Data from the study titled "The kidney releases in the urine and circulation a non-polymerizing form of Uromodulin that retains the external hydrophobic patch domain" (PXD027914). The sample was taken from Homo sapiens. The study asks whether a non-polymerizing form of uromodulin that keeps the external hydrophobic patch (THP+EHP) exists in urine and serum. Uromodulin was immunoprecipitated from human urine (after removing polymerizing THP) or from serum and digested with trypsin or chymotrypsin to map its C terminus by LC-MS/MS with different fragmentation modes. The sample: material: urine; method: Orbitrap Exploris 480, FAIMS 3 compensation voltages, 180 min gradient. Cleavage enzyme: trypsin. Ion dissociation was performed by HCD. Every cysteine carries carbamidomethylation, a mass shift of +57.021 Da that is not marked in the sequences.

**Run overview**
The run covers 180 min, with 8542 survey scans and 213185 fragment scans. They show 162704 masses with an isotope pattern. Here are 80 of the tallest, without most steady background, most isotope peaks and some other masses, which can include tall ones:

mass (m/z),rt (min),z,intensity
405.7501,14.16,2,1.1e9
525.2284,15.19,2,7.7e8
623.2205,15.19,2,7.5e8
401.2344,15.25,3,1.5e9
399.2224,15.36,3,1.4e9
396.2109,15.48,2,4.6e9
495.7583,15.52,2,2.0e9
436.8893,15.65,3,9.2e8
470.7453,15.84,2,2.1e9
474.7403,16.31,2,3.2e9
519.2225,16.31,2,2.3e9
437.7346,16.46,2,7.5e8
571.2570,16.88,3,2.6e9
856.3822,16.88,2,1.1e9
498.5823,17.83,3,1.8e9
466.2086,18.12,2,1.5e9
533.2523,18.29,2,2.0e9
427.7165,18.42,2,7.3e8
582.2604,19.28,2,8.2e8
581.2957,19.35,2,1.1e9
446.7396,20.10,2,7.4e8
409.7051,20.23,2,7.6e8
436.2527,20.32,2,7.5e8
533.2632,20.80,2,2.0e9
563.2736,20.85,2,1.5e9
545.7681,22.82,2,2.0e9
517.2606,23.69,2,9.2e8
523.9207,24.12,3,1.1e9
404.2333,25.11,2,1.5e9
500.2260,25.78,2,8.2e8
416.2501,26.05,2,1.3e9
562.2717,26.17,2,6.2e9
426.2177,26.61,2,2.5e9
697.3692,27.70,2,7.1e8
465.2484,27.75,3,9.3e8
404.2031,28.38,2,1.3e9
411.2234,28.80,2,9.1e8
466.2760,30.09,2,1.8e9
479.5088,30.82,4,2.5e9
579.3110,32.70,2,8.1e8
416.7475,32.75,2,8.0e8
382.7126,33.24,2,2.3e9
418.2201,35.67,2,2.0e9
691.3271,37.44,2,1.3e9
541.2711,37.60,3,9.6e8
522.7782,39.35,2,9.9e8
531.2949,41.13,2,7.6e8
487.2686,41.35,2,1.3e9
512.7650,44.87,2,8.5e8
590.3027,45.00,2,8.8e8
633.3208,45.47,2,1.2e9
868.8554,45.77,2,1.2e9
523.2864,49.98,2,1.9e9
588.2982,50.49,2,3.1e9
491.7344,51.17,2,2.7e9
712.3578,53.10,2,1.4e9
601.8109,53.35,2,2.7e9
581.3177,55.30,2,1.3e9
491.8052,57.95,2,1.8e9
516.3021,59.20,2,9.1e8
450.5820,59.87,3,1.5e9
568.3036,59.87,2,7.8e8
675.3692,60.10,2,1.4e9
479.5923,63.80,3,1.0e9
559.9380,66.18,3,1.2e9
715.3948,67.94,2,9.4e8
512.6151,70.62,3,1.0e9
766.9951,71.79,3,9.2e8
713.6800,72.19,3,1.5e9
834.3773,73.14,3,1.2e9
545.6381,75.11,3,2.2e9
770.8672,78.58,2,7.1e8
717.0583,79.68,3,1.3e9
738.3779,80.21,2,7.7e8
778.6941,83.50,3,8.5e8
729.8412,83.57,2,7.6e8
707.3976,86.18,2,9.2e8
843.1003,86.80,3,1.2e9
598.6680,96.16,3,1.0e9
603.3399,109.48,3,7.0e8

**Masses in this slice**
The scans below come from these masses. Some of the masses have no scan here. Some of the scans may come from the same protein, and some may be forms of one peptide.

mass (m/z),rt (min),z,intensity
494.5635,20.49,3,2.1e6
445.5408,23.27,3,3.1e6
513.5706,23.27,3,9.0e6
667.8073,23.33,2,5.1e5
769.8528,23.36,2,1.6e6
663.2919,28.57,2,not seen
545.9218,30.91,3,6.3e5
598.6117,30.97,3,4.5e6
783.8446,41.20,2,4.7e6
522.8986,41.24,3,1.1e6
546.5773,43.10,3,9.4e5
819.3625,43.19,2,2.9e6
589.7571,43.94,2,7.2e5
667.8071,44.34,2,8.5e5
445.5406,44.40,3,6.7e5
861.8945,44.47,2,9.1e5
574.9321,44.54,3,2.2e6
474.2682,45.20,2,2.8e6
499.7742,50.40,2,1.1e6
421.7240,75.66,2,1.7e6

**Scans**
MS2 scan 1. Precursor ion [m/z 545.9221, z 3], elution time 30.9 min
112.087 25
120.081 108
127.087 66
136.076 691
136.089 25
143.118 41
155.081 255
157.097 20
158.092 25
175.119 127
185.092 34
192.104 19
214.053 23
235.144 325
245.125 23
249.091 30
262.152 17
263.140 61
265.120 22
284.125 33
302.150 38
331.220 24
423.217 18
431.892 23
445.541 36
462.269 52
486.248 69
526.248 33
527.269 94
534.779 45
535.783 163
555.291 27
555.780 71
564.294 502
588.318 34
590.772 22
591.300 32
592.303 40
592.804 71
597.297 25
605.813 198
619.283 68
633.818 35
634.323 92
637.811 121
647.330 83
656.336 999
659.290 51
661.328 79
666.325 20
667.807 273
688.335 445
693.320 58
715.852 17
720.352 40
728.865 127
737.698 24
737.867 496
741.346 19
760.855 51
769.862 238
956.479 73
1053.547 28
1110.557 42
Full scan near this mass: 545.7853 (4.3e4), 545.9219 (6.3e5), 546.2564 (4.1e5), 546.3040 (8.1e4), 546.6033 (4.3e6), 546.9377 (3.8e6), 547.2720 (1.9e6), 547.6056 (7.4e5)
Explained peaks: 175.119 [y1 +R], 331.220 [y2 +R], 588.318 [y4 +QE], 526.248 [y8²⁺], 590.772 [y9²⁺ +E], 619.283 [y10²⁺ +G], 667.807 [y11²⁺ +P], 445.541 [y11³⁺], 741.346 [y12²⁺ +F], 155.081 [b2 +PG], 302.150 [b3 +F], 158.092 [y1-NH3], 659.290 [y11-NH3²⁺], 760.855 [y13-H2O²⁺], 127.087 [a2], 284.125 [int. PGE], 112.087 [immonium R-NH3], 120.081 [immonium F], 136.076 [immonium Y]
Leading candidate: PGFPGEYANDQERR
Conf.: 0.99
Source protein: Mannan-binding lectin serine protease 2 (MASP2, O00187)

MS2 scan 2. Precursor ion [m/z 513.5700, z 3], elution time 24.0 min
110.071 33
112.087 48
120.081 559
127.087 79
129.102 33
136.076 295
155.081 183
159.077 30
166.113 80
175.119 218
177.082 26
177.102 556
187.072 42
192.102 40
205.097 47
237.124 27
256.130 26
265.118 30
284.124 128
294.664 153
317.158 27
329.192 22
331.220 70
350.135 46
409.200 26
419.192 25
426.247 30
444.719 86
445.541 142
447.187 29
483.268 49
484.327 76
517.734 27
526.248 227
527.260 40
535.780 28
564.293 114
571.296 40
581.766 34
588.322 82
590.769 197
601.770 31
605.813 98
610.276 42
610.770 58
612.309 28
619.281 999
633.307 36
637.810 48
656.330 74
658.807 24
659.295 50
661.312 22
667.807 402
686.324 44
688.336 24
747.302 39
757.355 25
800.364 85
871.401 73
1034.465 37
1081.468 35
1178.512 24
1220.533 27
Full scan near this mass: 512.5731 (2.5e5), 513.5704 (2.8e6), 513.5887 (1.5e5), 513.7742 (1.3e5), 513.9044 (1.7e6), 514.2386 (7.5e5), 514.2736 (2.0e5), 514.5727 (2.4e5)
Relative to scan 1, the neutral mass is about 97.06 Da lighter. Recurring here: that scan's y1, y2, y4, y8²⁺, y9²⁺, y10²⁺, y11²⁺ and y11³⁺. Moved by the same mass: scan 1's b3 to 205.097 (b2 here).
Explained peaks: 175.119 [y1 +R], 331.220 [y2 +R], 166.113 [y2²⁺], 588.322 [y4 +QE], 294.664 [y4²⁺], 409.200 [y6²⁺ +ND], 444.719 [y7²⁺ +A], 526.248 [y8²⁺ +Y], 590.769 [y9²⁺ +E], 619.281 [y10²⁺ +G], 667.807 [y11²⁺ +P], 445.541 [y11³⁺], 205.097 [b2 +GF], 571.296 [y4-NH3], 686.324 [y5-NH3], 800.364 [y6-NH3], 871.401 [y7-NH3], 1034.465 [y8-NH3], 517.734 [y8-NH3²⁺], 581.766 [y9-H2O²⁺], 1220.533 [y10-NH3], 610.276 [y10-H2O²⁺], 610.770 [y10-NH3²⁺], 658.807 [y11-H2O²⁺], 659.295 [y11-NH3²⁺], 177.102 [a2], 127.087 [int. PG-CO], 155.081 [int. PG], 159.077 [int. GE-CO], 187.072 [int. GE], 284.124 [int. PGE], 350.135 [int. GEY], 447.187 [int. PGEY], 112.087 [immonium R-NH3], 120.081 [immonium F], 136.076 [immonium Y]
Leading candidate: GFPGEYANDQERR
Conf.: 0.99
Source protein: Mannan-binding lectin serine protease 2 (MASP2, O00187)

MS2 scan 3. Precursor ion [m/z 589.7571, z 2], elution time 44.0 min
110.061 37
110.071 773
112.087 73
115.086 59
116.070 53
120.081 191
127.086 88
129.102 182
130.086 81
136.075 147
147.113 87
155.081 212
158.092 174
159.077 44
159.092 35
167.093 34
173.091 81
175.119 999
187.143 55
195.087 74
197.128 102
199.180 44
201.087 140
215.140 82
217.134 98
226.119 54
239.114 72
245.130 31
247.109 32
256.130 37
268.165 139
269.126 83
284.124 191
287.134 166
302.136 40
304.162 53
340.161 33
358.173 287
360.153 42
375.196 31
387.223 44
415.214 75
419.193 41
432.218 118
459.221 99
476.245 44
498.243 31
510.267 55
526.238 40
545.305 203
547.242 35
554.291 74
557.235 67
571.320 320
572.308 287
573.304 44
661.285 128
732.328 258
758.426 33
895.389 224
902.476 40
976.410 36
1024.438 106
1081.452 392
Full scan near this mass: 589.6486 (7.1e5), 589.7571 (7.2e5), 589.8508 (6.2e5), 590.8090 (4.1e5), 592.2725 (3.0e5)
Explained peaks: 175.119 [y1 +R], 304.162 [y2 +E], 432.218 [y3 +Q], 547.242 [y4 +D], 661.285 [y5 +N], 732.328 [y6 +A], 895.389 [y7 +Y], 1024.438 [y8 +E], 1081.452 [y9 +G], 155.081 [b2 +PG], 284.124 [b3 +E], 158.092 [y1-NH3], 287.134 [y2-NH3], 127.086 [a2], 256.130 [a3], 112.087 [immonium R-NH3], 136.075 [immonium Y]
Leading candidate: PGEYANDQER
Conf.: 0.99
Source protein: Mannan-binding lectin serine protease 2 (MASP2, O00187)

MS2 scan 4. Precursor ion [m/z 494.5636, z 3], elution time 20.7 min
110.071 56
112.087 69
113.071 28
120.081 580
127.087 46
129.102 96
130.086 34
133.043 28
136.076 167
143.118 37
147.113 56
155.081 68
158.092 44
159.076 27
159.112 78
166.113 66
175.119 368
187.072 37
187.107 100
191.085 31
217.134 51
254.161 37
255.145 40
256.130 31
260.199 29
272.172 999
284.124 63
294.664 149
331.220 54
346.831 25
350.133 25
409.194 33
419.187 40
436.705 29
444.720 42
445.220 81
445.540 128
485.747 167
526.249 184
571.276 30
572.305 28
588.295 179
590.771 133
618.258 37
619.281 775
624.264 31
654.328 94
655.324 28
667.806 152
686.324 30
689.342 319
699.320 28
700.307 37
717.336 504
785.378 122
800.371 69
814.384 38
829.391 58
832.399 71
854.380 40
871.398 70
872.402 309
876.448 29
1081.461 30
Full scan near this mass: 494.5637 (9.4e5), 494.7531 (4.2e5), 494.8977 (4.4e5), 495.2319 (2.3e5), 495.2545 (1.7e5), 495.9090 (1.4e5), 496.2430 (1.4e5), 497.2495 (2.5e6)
Against scan 2, this peptide measures about 57.02 Da lighter. The peaks in common include that scan's y4²⁺, y6²⁺, y7²⁺, y8²⁺, y9²⁺, y10²⁺, y11²⁺ and y11³⁺.
Explained peaks: 175.119 [y1 +R], 331.220 [y2 +R], 166.113 [y2²⁺], 294.664 [y4²⁺ +QE], 409.194 [y6²⁺ +ND], 444.720 [y7²⁺ +A], 526.249 [y8²⁺ +Y], 590.771 [y9²⁺ +E], 619.281 [y10²⁺ +G], 667.806 [y11²⁺ +P], 445.540 [y11³⁺], 158.092 [y1-NH3], 686.324 [y5-NH3], 800.371 [y6-NH3], 871.398 [y7-NH3], 217.134 [a2], 284.124 [int. PGE], 350.133 [int. GEY], 112.087 [immonium R-NH3], 120.081 [immonium F], 136.076 [immonium Y]
Leading candidate: FPGEYANDQERR
Conf.: 0.99
Source protein: Mannan-binding lectin serine protease 2 (MASP2, O00187)

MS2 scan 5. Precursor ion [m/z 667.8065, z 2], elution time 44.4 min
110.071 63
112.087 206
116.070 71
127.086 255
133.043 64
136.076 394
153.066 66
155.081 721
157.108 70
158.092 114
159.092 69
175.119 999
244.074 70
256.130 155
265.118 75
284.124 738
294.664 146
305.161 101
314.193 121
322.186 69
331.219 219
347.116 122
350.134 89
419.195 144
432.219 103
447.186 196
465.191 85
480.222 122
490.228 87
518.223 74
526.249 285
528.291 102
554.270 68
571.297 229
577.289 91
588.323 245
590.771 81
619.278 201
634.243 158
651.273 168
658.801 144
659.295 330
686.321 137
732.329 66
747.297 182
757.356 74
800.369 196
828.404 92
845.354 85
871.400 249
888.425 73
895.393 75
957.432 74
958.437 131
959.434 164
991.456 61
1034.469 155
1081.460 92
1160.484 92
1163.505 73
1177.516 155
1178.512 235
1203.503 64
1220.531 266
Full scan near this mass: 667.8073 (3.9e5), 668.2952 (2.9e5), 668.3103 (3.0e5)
Against scan 4, the neutral mass is about 147.07 Da lighter. Shared peaks include that scan's y1, y2, y8²⁺, y9²⁺ and y10²⁺.
Explained peaks: 175.119 [y1 +R], 331.219 [y2 +R], 588.323 [y4 +QE], 888.425 [y7 +AND], 526.249 [y8²⁺ +Y], 590.771 [y9²⁺ +E], 619.278 [y10²⁺ +G], 155.081 [b2 +PG], 284.124 [b3 +E], 447.186 [b4 +Y], 518.223 [b5 +A], 747.297 [b7 +ND], 1160.484 [b10 +QER], 157.108 [y1-H2O], 158.092 [y1-NH3], 314.193 [y2-NH3], 571.297 [y4-NH3], 686.321 [y5-NH3], 800.369 [y6-NH3], 871.400 [y7-NH3], 1034.469 [y8-NH3], 1163.505 [y9-NH3], 1220.531 [y10-NH3], 127.086 [a2], 256.130 [a3], 419.195 [a4], 490.228 [a5], 658.801 [precursor-H2O²⁺], 659.295 [precursor-NH3²⁺], 350.134 [int. GEY], 112.087 [immonium R-NH3], 136.076 [immonium Y]
Leading candidate: PGEYANDQERR
Conf.: 0.99
Source protein: Mannan-binding lectin serine protease 2 (MASP2, O00187)

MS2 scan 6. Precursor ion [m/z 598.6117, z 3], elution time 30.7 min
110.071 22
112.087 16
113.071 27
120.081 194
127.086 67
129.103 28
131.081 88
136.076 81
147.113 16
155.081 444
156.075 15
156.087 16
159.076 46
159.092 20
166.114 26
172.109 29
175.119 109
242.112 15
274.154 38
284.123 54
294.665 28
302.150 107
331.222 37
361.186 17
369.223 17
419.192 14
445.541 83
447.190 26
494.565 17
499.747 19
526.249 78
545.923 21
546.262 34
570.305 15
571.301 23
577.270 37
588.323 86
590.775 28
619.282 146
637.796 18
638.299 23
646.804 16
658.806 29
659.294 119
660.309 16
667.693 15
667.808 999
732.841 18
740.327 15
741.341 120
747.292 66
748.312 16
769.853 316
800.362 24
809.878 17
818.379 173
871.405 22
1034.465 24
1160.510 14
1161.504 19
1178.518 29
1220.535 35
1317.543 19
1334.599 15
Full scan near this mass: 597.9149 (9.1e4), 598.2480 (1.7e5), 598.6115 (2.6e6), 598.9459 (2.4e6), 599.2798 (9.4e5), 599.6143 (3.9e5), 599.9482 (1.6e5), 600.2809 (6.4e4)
Relative to scan 1, this peptide measures about 158.07 Da heavier. Recurring here: scan 1's y1, y2, y4, y8²⁺, y9²⁺, y10²⁺, y11²⁺ and y12²⁺.
Explained peaks: 175.119 [y1 +R], 331.222 [y2 +R], 166.114 [y2²⁺], 588.323 [y4 +QE], 294.665 [y4²⁺], 526.249 [y8²⁺], 590.775 [y9²⁺ +E], 619.282 [y10²⁺ +G], 1334.599 [y11 +P], 667.808 [y11²⁺], 741.341 [y12²⁺ +F], 769.853 [y13²⁺ +G], 818.379 [y14²⁺ +P], 545.923 [y14³⁺], 159.076 [b2 +AS], 570.305 [y4-H2O], 571.301 [y4-NH3], 800.362 [y6-NH3], 871.405 [y7-NH3], 1034.465 [y8-NH3], 1220.535 [y10-NH3], 658.806 [y11-H2O²⁺], 659.294 [y11-NH3²⁺], 1317.543 [b13-NH3], 131.081 [a2], 127.086 [int. PG-CO], 155.081 [int. PG], 242.112 [int. SPG], 284.123 [int. PGE], 302.150 [int. PGF], 447.190 [int. PGEY], 112.087 [immonium R-NH3], 120.081 [immonium F], 136.076 [immonium Y], 546.262 [y14³⁺+i]
Leading candidate: ASPGFPGEYANDQERR
Conf.: 0.99
Source protein: Mannan-binding lectin serine protease 2 (MASP2, O00187)

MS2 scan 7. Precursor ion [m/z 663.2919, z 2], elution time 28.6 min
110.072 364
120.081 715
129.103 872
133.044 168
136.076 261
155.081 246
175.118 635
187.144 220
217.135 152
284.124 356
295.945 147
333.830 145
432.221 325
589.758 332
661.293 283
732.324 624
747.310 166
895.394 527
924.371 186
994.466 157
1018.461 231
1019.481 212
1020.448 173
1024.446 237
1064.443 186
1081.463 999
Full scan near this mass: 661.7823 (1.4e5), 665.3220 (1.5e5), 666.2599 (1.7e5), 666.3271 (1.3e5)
Compared with scan 3, the neutral mass is about 147.07 Da heavier. Recurring here: that scan's y1, y3, y5, y6, y7, y8 and y9.
Explained peaks: 175.118 [y1 +R], 432.221 [y3 +QE], 661.293 [y5 +ND], 732.324 [y6 +A], 895.394 [y7 +Y], 1024.446 [y8 +E], 1081.463 [y9 +G], 589.758 [y10²⁺ +P], 1064.443 [y9-NH3], 217.135 [a2], 155.081 [int. PG], 284.124 [int. PGE], 120.081 [immonium F], 136.076 [immonium Y]
Leading candidate: FPGEYANDQER
Conf.: 0.99
Source protein: Mannan-binding lectin serine protease 2 (MASP2, O00187)

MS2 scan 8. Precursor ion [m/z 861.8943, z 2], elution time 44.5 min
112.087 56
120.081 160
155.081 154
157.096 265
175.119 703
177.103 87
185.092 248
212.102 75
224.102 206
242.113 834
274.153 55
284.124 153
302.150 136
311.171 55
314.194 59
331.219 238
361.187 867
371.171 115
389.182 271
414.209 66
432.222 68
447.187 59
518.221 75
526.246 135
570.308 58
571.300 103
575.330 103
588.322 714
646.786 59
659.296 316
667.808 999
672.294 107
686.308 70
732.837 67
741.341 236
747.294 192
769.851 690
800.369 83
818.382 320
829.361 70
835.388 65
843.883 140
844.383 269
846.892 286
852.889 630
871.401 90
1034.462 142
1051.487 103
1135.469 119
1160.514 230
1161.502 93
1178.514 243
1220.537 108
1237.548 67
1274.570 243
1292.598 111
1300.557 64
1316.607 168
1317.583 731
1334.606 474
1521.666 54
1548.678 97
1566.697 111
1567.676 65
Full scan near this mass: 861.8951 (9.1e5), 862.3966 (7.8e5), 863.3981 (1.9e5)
Against scan 6, this peptide measures about 71.04 Da lighter. The peaks in common include that scan's y2, y4, y8²⁺, y11, y11²⁺, y12²⁺, y13²⁺ and y14²⁺.
Explained peaks: 175.119 [y1 +R], 331.219 [y2 +R], 588.322 [y4 +QE], 1051.487 [y8], 526.246 [y8²⁺], 1237.548 [y10 +GE], 1334.606 [y11 +P], 667.808 [y11²⁺], 741.341 [y12²⁺ +F], 769.851 [y13²⁺ +G], 818.382 [y14²⁺ +P], 185.092 [b2 +SP], 242.113 [b3 +G], 389.182 [b4 +F], 672.294 [b7 +PGE], 1135.469 [b11], 1548.678 [b14 +QER], 314.194 [y2-NH3], 570.308 [y4-H2O], 571.300 [y4-NH3], 800.369 [y6-NH3], 871.401 [y7-NH3], 1034.462 [y8-NH3], 1220.537 [y10-NH3], 1316.607 [y11-H2O], 1317.583 [y11-NH3], 659.296 [y11-NH3²⁺], 732.837 [y12-NH3²⁺], 1521.666 [y13-NH3], 224.102 [b3-H2O], 371.171 [b4-H2O], 157.096 [a2], 361.187 [a4], 852.889 [precursor-H2O²⁺], 155.081 [int. PG], 284.124 [int. PGE], 302.150 [int. PGF], 414.209 [int. QER], 447.187 [int. PGEY], 518.221 [int. PGEYA], 112.087 [immonium R-NH3], 120.081 [immonium F]
Leading candidate: SPGFPGEYANDQERR
Conf.: 0.99
Source protein: Mannan-binding lectin serine protease 2 (MASP2, O00187)

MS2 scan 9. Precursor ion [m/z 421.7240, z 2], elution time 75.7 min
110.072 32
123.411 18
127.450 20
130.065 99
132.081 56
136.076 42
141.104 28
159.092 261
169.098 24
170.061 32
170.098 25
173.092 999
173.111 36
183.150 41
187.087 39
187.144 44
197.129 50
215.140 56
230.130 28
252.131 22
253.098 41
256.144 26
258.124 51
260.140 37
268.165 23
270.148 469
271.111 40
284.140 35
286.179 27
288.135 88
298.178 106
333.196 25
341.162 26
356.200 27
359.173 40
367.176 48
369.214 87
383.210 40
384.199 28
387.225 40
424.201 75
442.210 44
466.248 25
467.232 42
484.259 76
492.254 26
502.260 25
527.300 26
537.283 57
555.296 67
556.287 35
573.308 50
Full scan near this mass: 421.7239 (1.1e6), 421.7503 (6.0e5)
Explained peaks: 173.092 [y2 +PG], 270.148 [y3 +P], 288.135 [b2 +WT], 502.260 [b4 +LT], 573.308 [b5 +A], 383.210 [b3-H2O], 484.259 [b4-H2O], 555.296 [b5-H2O], 260.140 [a2], 141.104 [int. AP-CO], 169.098 [int. AP], 187.144 [int. TL-CO], 197.129 [int. TL-H2O], 215.140 [int. TL], 268.165 [int. LTA-H2O], 286.179 [int. LTA], 387.225 [int. TLTA], 159.092 [immonium W]
Leading candidate: WTLTAPPG
Conf.: 0.95
Source protein: Mannan-binding lectin serine protease 2 (MASP2, O00187)

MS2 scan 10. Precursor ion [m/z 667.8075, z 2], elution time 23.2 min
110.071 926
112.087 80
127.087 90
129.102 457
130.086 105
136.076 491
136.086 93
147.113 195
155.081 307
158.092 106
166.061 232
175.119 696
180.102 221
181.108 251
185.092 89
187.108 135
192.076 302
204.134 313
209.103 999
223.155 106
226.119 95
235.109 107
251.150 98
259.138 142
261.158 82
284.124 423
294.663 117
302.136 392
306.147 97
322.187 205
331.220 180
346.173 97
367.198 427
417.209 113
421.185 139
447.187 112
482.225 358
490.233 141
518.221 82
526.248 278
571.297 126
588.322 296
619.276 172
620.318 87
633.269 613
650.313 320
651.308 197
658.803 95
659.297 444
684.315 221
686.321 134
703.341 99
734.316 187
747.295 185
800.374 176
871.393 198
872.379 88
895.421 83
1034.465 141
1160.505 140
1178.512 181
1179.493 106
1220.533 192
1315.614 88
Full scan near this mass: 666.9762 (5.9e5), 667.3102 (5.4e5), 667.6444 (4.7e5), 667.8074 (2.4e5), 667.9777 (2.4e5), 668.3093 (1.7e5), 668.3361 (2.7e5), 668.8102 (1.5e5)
The same precursor as scan 5, but 21 min earlier. The peaks in common include scan 5's b5, b7, b10, y1, y2, y4, y8²⁺ and y10²⁺.
Explained peaks: 175.119 [y1 +R], 331.220 [y2 +R], 588.322 [y4 +QE], 703.341 [y5 +D], 526.248 [y8²⁺ +YAN], 619.276 [y10²⁺ +GE], 155.081 [b2 +PG], 284.124 [b3 +E], 447.187 [b4 +Y], 518.221 [b5 +A], 747.295 [b7 +ND], 1160.505 [b10 +QER], 158.092 [y1-NH3], 571.297 [y4-NH3], 686.321 [y5-NH3], 800.374 [y6-NH3], 871.393 [y7-NH3], 1034.465 [y8-NH3], 1220.533 [y10-NH3], 127.087 [a2], 658.803 [precursor-H2O²⁺], 659.297 [precursor-NH3²⁺], 112.087 [immonium R-NH3], 136.076 [immonium Y]
Leading candidate: PGEYANDQERR
Conf.: 0.99
Source protein: Mannan-binding lectin serine protease 2 (MASP2, O00187)

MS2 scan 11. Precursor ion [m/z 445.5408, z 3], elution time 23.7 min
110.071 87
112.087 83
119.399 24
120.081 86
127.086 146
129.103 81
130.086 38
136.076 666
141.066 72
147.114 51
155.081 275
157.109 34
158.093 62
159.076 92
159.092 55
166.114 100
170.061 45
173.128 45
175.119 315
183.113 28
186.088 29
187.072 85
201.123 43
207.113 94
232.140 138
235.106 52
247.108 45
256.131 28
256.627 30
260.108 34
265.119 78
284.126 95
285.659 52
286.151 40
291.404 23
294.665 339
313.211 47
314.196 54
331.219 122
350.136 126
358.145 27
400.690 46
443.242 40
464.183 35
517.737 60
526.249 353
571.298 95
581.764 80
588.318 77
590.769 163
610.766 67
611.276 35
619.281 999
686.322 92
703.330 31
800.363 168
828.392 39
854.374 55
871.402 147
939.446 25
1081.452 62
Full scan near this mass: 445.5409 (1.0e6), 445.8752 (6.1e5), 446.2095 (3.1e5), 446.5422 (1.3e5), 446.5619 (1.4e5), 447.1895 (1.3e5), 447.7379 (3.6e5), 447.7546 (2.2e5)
Same neutral mass as scan 10, in a different charge state. The peaks in common include scan 10's b2, b3, y1, y2, y4, y8²⁺ and y10²⁺.
Explained peaks: 175.119 [y1 +R], 331.219 [y2 +R], 166.114 [y2²⁺], 588.318 [y4 +QE], 294.665 [y4²⁺], 526.249 [y8²⁺], 590.769 [y9²⁺ +E], 619.281 [y10²⁺ +G], 155.081 [b2 +PG], 284.126 [b3 +E], 157.109 [y1-H2O], 158.093 [y1-NH3], 313.211 [y2-H2O], 314.196 [y2-NH3], 443.242 [y3-NH3], 571.298 [y4-NH3], 285.659 [y4-H2O²⁺], 286.151 [y4-NH3²⁺], 686.322 [y5-NH3], 800.363 [y6-NH3], 400.690 [y6-NH3²⁺], 871.402 [y7-NH3], 517.737 [y8-NH3²⁺], 581.764 [y9-H2O²⁺], 610.766 [y10-NH3²⁺], 127.086 [a2], 256.131 [a3], 159.076 [int. GE-CO], 186.088 [int. AN], 187.072 [int. GE], 207.113 [int. YA-CO], 235.106 [int. YA], 350.136 [int. GEY], 112.087 [immonium R-NH3], 136.076 [immonium Y]
Leading candidate: PGEYANDQERR
Conf.: 0.99
Source protein: Mannan-binding lectin serine protease 2 (MASP2, O00187)

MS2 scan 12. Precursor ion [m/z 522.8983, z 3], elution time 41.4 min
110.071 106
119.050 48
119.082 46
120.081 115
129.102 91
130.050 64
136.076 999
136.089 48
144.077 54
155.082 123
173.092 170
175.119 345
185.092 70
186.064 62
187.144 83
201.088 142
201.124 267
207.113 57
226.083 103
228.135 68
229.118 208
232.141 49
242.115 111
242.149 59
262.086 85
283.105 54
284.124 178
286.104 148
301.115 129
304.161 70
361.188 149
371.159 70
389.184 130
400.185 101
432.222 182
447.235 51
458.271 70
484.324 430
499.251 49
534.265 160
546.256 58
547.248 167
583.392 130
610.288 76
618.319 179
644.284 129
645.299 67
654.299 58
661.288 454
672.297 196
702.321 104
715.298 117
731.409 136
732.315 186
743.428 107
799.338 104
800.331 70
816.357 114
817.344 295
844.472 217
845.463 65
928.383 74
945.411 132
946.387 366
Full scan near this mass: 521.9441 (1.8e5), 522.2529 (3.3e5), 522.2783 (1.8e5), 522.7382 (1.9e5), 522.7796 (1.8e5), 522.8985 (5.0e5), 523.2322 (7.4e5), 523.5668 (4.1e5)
Against scan 8, this peptide measures about 156.10 Da lighter. Recurring here: scan 8's b2, b3, b4, b7 and y1. Moved by the same mass: scan 8's y4 to 432.222 (y3 here).
Explained peaks: 175.119 [y1 +R], 304.161 [y2 +E], 432.222 [y3 +Q], 547.248 [y4 +D], 661.288 [y5 +N], 732.315 [y6 +A], 185.092 [b2 +SP], 242.115 [b3 +G], 389.184 [b4 +F], 672.297 [b7 +PGE], 715.298 [y6-NH3], 654.299 [b7-H2O], 817.344 [b8-H2O], 361.188 [a4], 284.124 [int. PGE], 301.115 [int. AND], 120.081 [immonium F], 136.076 [immonium Y]
Leading candidate: SPGFPGEYANDQER
Conf.: 0.99
Source protein: Mannan-binding lectin serine protease 2 (MASP2, O00187)

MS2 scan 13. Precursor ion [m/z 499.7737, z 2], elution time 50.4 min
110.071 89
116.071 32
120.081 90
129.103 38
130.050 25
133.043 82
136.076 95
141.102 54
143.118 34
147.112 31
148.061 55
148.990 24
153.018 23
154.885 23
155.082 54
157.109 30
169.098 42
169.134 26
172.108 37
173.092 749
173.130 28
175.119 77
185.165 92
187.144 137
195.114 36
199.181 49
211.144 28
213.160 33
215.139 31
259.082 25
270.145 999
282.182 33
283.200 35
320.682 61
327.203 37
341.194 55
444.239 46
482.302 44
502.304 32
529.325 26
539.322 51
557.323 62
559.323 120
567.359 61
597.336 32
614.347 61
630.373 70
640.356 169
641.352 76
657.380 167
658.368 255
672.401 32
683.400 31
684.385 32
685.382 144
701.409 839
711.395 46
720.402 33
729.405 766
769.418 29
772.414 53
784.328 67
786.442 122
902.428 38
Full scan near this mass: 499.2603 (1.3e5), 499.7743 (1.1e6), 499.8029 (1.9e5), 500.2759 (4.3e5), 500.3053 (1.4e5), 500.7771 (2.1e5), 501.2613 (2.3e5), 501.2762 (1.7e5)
Against scan 9, this peptide measures about 156.10 Da heavier. Recurring here: scan 9's y2 and y3. Moved by the same mass: that scan's b2 to 444.239 (b3 here), b4 to 658.368 (b5 here), b5 to 729.405 (b6 here).
Explained peaks: 173.092 [y2 +PG], 270.145 [y3 +P], 444.239 [b3 +RWT], 557.323 [b4 +L], 658.368 [b5 +T], 729.405 [b6 +A], 155.082 [y2-H2O], 640.356 [b5-H2O], 320.682 [b5-H2O²⁺], 711.395 [b6-H2O], 529.325 [a4], 630.373 [a5], 701.409 [a6], 141.102 [int. AP-CO], 169.098 [int. AP], 187.144 [int. TL-CO], 195.114 [int. PP], 215.139 [int. TL]
Leading candidate: RWTLTAPPG
Conf.: 0.99
Source protein: Mannan-binding lectin serine protease 2 (MASP2, O00187)

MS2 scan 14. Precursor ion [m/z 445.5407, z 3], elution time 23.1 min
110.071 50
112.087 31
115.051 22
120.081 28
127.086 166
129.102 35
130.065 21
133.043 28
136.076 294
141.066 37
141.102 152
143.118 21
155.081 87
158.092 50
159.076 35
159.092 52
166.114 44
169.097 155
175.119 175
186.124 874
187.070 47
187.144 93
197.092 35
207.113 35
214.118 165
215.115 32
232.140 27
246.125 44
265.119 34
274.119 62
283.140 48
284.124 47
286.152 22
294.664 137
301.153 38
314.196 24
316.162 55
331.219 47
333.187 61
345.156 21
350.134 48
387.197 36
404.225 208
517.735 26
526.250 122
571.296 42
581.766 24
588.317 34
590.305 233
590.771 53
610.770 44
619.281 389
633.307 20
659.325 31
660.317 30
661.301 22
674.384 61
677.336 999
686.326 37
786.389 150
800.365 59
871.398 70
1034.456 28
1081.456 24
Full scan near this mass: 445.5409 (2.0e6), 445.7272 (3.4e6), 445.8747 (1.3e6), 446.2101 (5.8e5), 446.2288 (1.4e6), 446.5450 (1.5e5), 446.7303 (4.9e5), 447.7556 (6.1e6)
The same neutral mass as scan 10, at another charge and at about the same time. The peaks in common include that scan's b2, b3, y1, y2, y4, y8²⁺ and y10²⁺.
Explained peaks: 175.119 [y1 +R], 331.219 [y2 +R], 166.114 [y2²⁺], 588.317 [y4 +QE], 294.664 [y4²⁺], 526.250 [y8²⁺], 590.771 [y9²⁺ +E], 619.281 [y10²⁺ +G], 155.081 [b2 +PG], 284.124 [b3 +E], 158.092 [y1-NH3], 314.196 [y2-NH3], 571.296 [y4-NH3], 286.152 [y4-NH3²⁺], 686.326 [y5-NH3], 800.365 [y6-NH3], 871.398 [y7-NH3], 1034.456 [y8-NH3], 517.735 [y8-NH3²⁺], 581.766 [y9-H2O²⁺], 610.770 [y10-NH3²⁺], 127.086 [a2], 350.134 [int. GEY], 112.087 [immonium R-NH3], 136.076 [immonium Y]
Leading candidate: PGEYANDQERR
Conf.: 0.99
Source protein: Mannan-binding lectin serine protease 2 (MASP2, O00187)

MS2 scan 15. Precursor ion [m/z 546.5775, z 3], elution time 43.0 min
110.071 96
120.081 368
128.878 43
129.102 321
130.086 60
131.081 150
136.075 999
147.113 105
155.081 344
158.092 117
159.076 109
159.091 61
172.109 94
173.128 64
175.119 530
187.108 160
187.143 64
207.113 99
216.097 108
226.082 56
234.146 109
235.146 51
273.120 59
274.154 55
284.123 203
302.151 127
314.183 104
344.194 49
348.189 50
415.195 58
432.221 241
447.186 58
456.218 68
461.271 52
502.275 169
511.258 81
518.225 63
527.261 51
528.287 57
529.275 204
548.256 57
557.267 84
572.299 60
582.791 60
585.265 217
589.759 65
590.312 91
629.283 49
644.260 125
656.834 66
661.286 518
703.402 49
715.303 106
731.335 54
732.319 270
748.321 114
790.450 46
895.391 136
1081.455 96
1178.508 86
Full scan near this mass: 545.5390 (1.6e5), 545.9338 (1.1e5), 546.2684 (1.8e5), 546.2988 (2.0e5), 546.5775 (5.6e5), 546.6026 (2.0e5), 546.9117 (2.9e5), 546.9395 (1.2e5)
Relative to scan 12, the neutral mass is about 71.04 Da heavier. The peaks in common include scan 12's y1, y3, y5 and y6.
Explained peaks: 175.119 [y1 +R], 432.221 [y3 +QE], 661.286 [y5 +ND], 732.319 [y6 +A], 895.391 [y7 +Y], 1081.455 [y9 +GE], 1178.508 [y10 +P], 589.759 [y10²⁺], 159.076 [b2 +AS], 557.267 [b6], 158.092 [y1-NH3], 415.195 [y3-NH3], 644.260 [y5-NH3], 715.303 [y6-NH3], 131.081 [a2], 529.275 [a6], 155.081 [int. PG], 284.123 [int. PGE], 302.151 [int. PGF], 447.186 [int. PGEY], 518.225 [int. PGEYA], 585.265 [int. PGFPGE], 120.081 [immonium F], 136.075 [immonium Y]
Leading candidate: ASPGFPGEYANDQER
Conf.: 0.99
Source protein: Mannan-binding lectin serine protease 2 (MASP2, O00187)

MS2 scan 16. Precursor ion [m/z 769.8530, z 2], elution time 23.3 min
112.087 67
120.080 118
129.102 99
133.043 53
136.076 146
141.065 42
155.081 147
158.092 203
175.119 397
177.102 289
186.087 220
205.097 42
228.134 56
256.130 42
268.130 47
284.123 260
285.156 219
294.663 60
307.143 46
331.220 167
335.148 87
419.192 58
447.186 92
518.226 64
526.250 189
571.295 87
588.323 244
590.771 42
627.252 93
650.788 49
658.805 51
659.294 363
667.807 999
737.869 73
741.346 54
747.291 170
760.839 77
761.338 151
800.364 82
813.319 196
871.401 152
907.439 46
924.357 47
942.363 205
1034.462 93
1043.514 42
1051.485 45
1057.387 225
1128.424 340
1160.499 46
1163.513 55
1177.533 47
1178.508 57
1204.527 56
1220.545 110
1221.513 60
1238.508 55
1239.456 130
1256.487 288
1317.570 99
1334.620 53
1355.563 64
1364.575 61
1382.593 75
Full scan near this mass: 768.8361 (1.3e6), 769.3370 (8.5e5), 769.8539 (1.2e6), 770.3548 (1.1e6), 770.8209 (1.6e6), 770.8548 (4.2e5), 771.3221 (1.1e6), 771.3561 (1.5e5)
The same neutral mass as scan 2, in a different charge state. Shared peaks include scan 2's b2, y1, y2, y4, y8²⁺, y9²⁺ and y11²⁺.
Explained peaks: 175.119 [y1 +R], 331.220 [y2 +R], 588.323 [y4 +QE], 1051.485 [y8], 526.250 [y8²⁺], 590.771 [y9²⁺ +E], 1334.620 [y11 +PG], 667.807 [y11²⁺], 741.346 [y12²⁺ +F], 205.097 [b2 +GF], 1364.575 [b12], 158.092 [y1-NH3], 571.295 [y4-NH3], 800.364 [y6-NH3], 871.401 [y7-NH3], 1034.462 [y8-NH3], 1163.513 [y9-NH3], 1317.570 [y11-NH3], 658.805 [y11-H2O²⁺], 659.294 [y11-NH3²⁺], 177.102 [a2], 761.338 [precursor-NH3²⁺], 155.081 [int. PG], 186.087 [int. AN], 284.123 [int. PGE], 447.186 [int. PGEY], 518.226 [int. PGEYA], 112.087 [immonium R-NH3], 120.080 [immonium F], 136.076 [immonium Y]
Leading candidate: GFPGEYANDQERR
Conf.: 0.99
Source protein: Mannan-binding lectin serine protease 2 (MASP2, O00187)

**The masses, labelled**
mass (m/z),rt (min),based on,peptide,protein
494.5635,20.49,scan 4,FPGEYANDQERR,MASP2
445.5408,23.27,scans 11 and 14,PGEYANDQERR,MASP2
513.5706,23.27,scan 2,GFPGEYANDQERR,MASP2
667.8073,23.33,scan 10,PGEYANDQERR,MASP2
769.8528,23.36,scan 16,GFPGEYANDQERR,MASP2
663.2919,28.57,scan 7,FPGEYANDQER,MASP2
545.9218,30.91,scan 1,PGFPGEYANDQERR,MASP2
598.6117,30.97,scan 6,ASPGFPGEYANDQERR,MASP2
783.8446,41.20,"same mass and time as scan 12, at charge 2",SPGFPGEYANDQER,MASP2
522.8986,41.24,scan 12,SPGFPGEYANDQER,MASP2
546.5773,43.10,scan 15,ASPGFPGEYANDQER,MASP2
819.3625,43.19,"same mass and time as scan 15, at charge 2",ASPGFPGEYANDQER,MASP2
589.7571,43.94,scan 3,PGEYANDQER,MASP2
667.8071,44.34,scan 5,PGEYANDQERR,MASP2
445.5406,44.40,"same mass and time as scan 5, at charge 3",PGEYANDQERR,MASP2
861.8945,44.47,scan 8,SPGFPGEYANDQERR,MASP2
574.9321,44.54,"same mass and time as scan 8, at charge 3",SPGFPGEYANDQERR,MASP2
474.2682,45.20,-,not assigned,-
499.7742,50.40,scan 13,RWTLTAPPG,MASP2
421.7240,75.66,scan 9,WTLTAPPG,MASP2

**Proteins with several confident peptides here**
- Scans 1, 2, 3, 4, 5, 6, 7, 8, 9, 10, 11, 12, 13, 14, 15 and 16: 12 peptides of Mannan-binding lectin serine protease 2 (MASP2, O00187). These scans cover residues 31-54 of its 686 residues.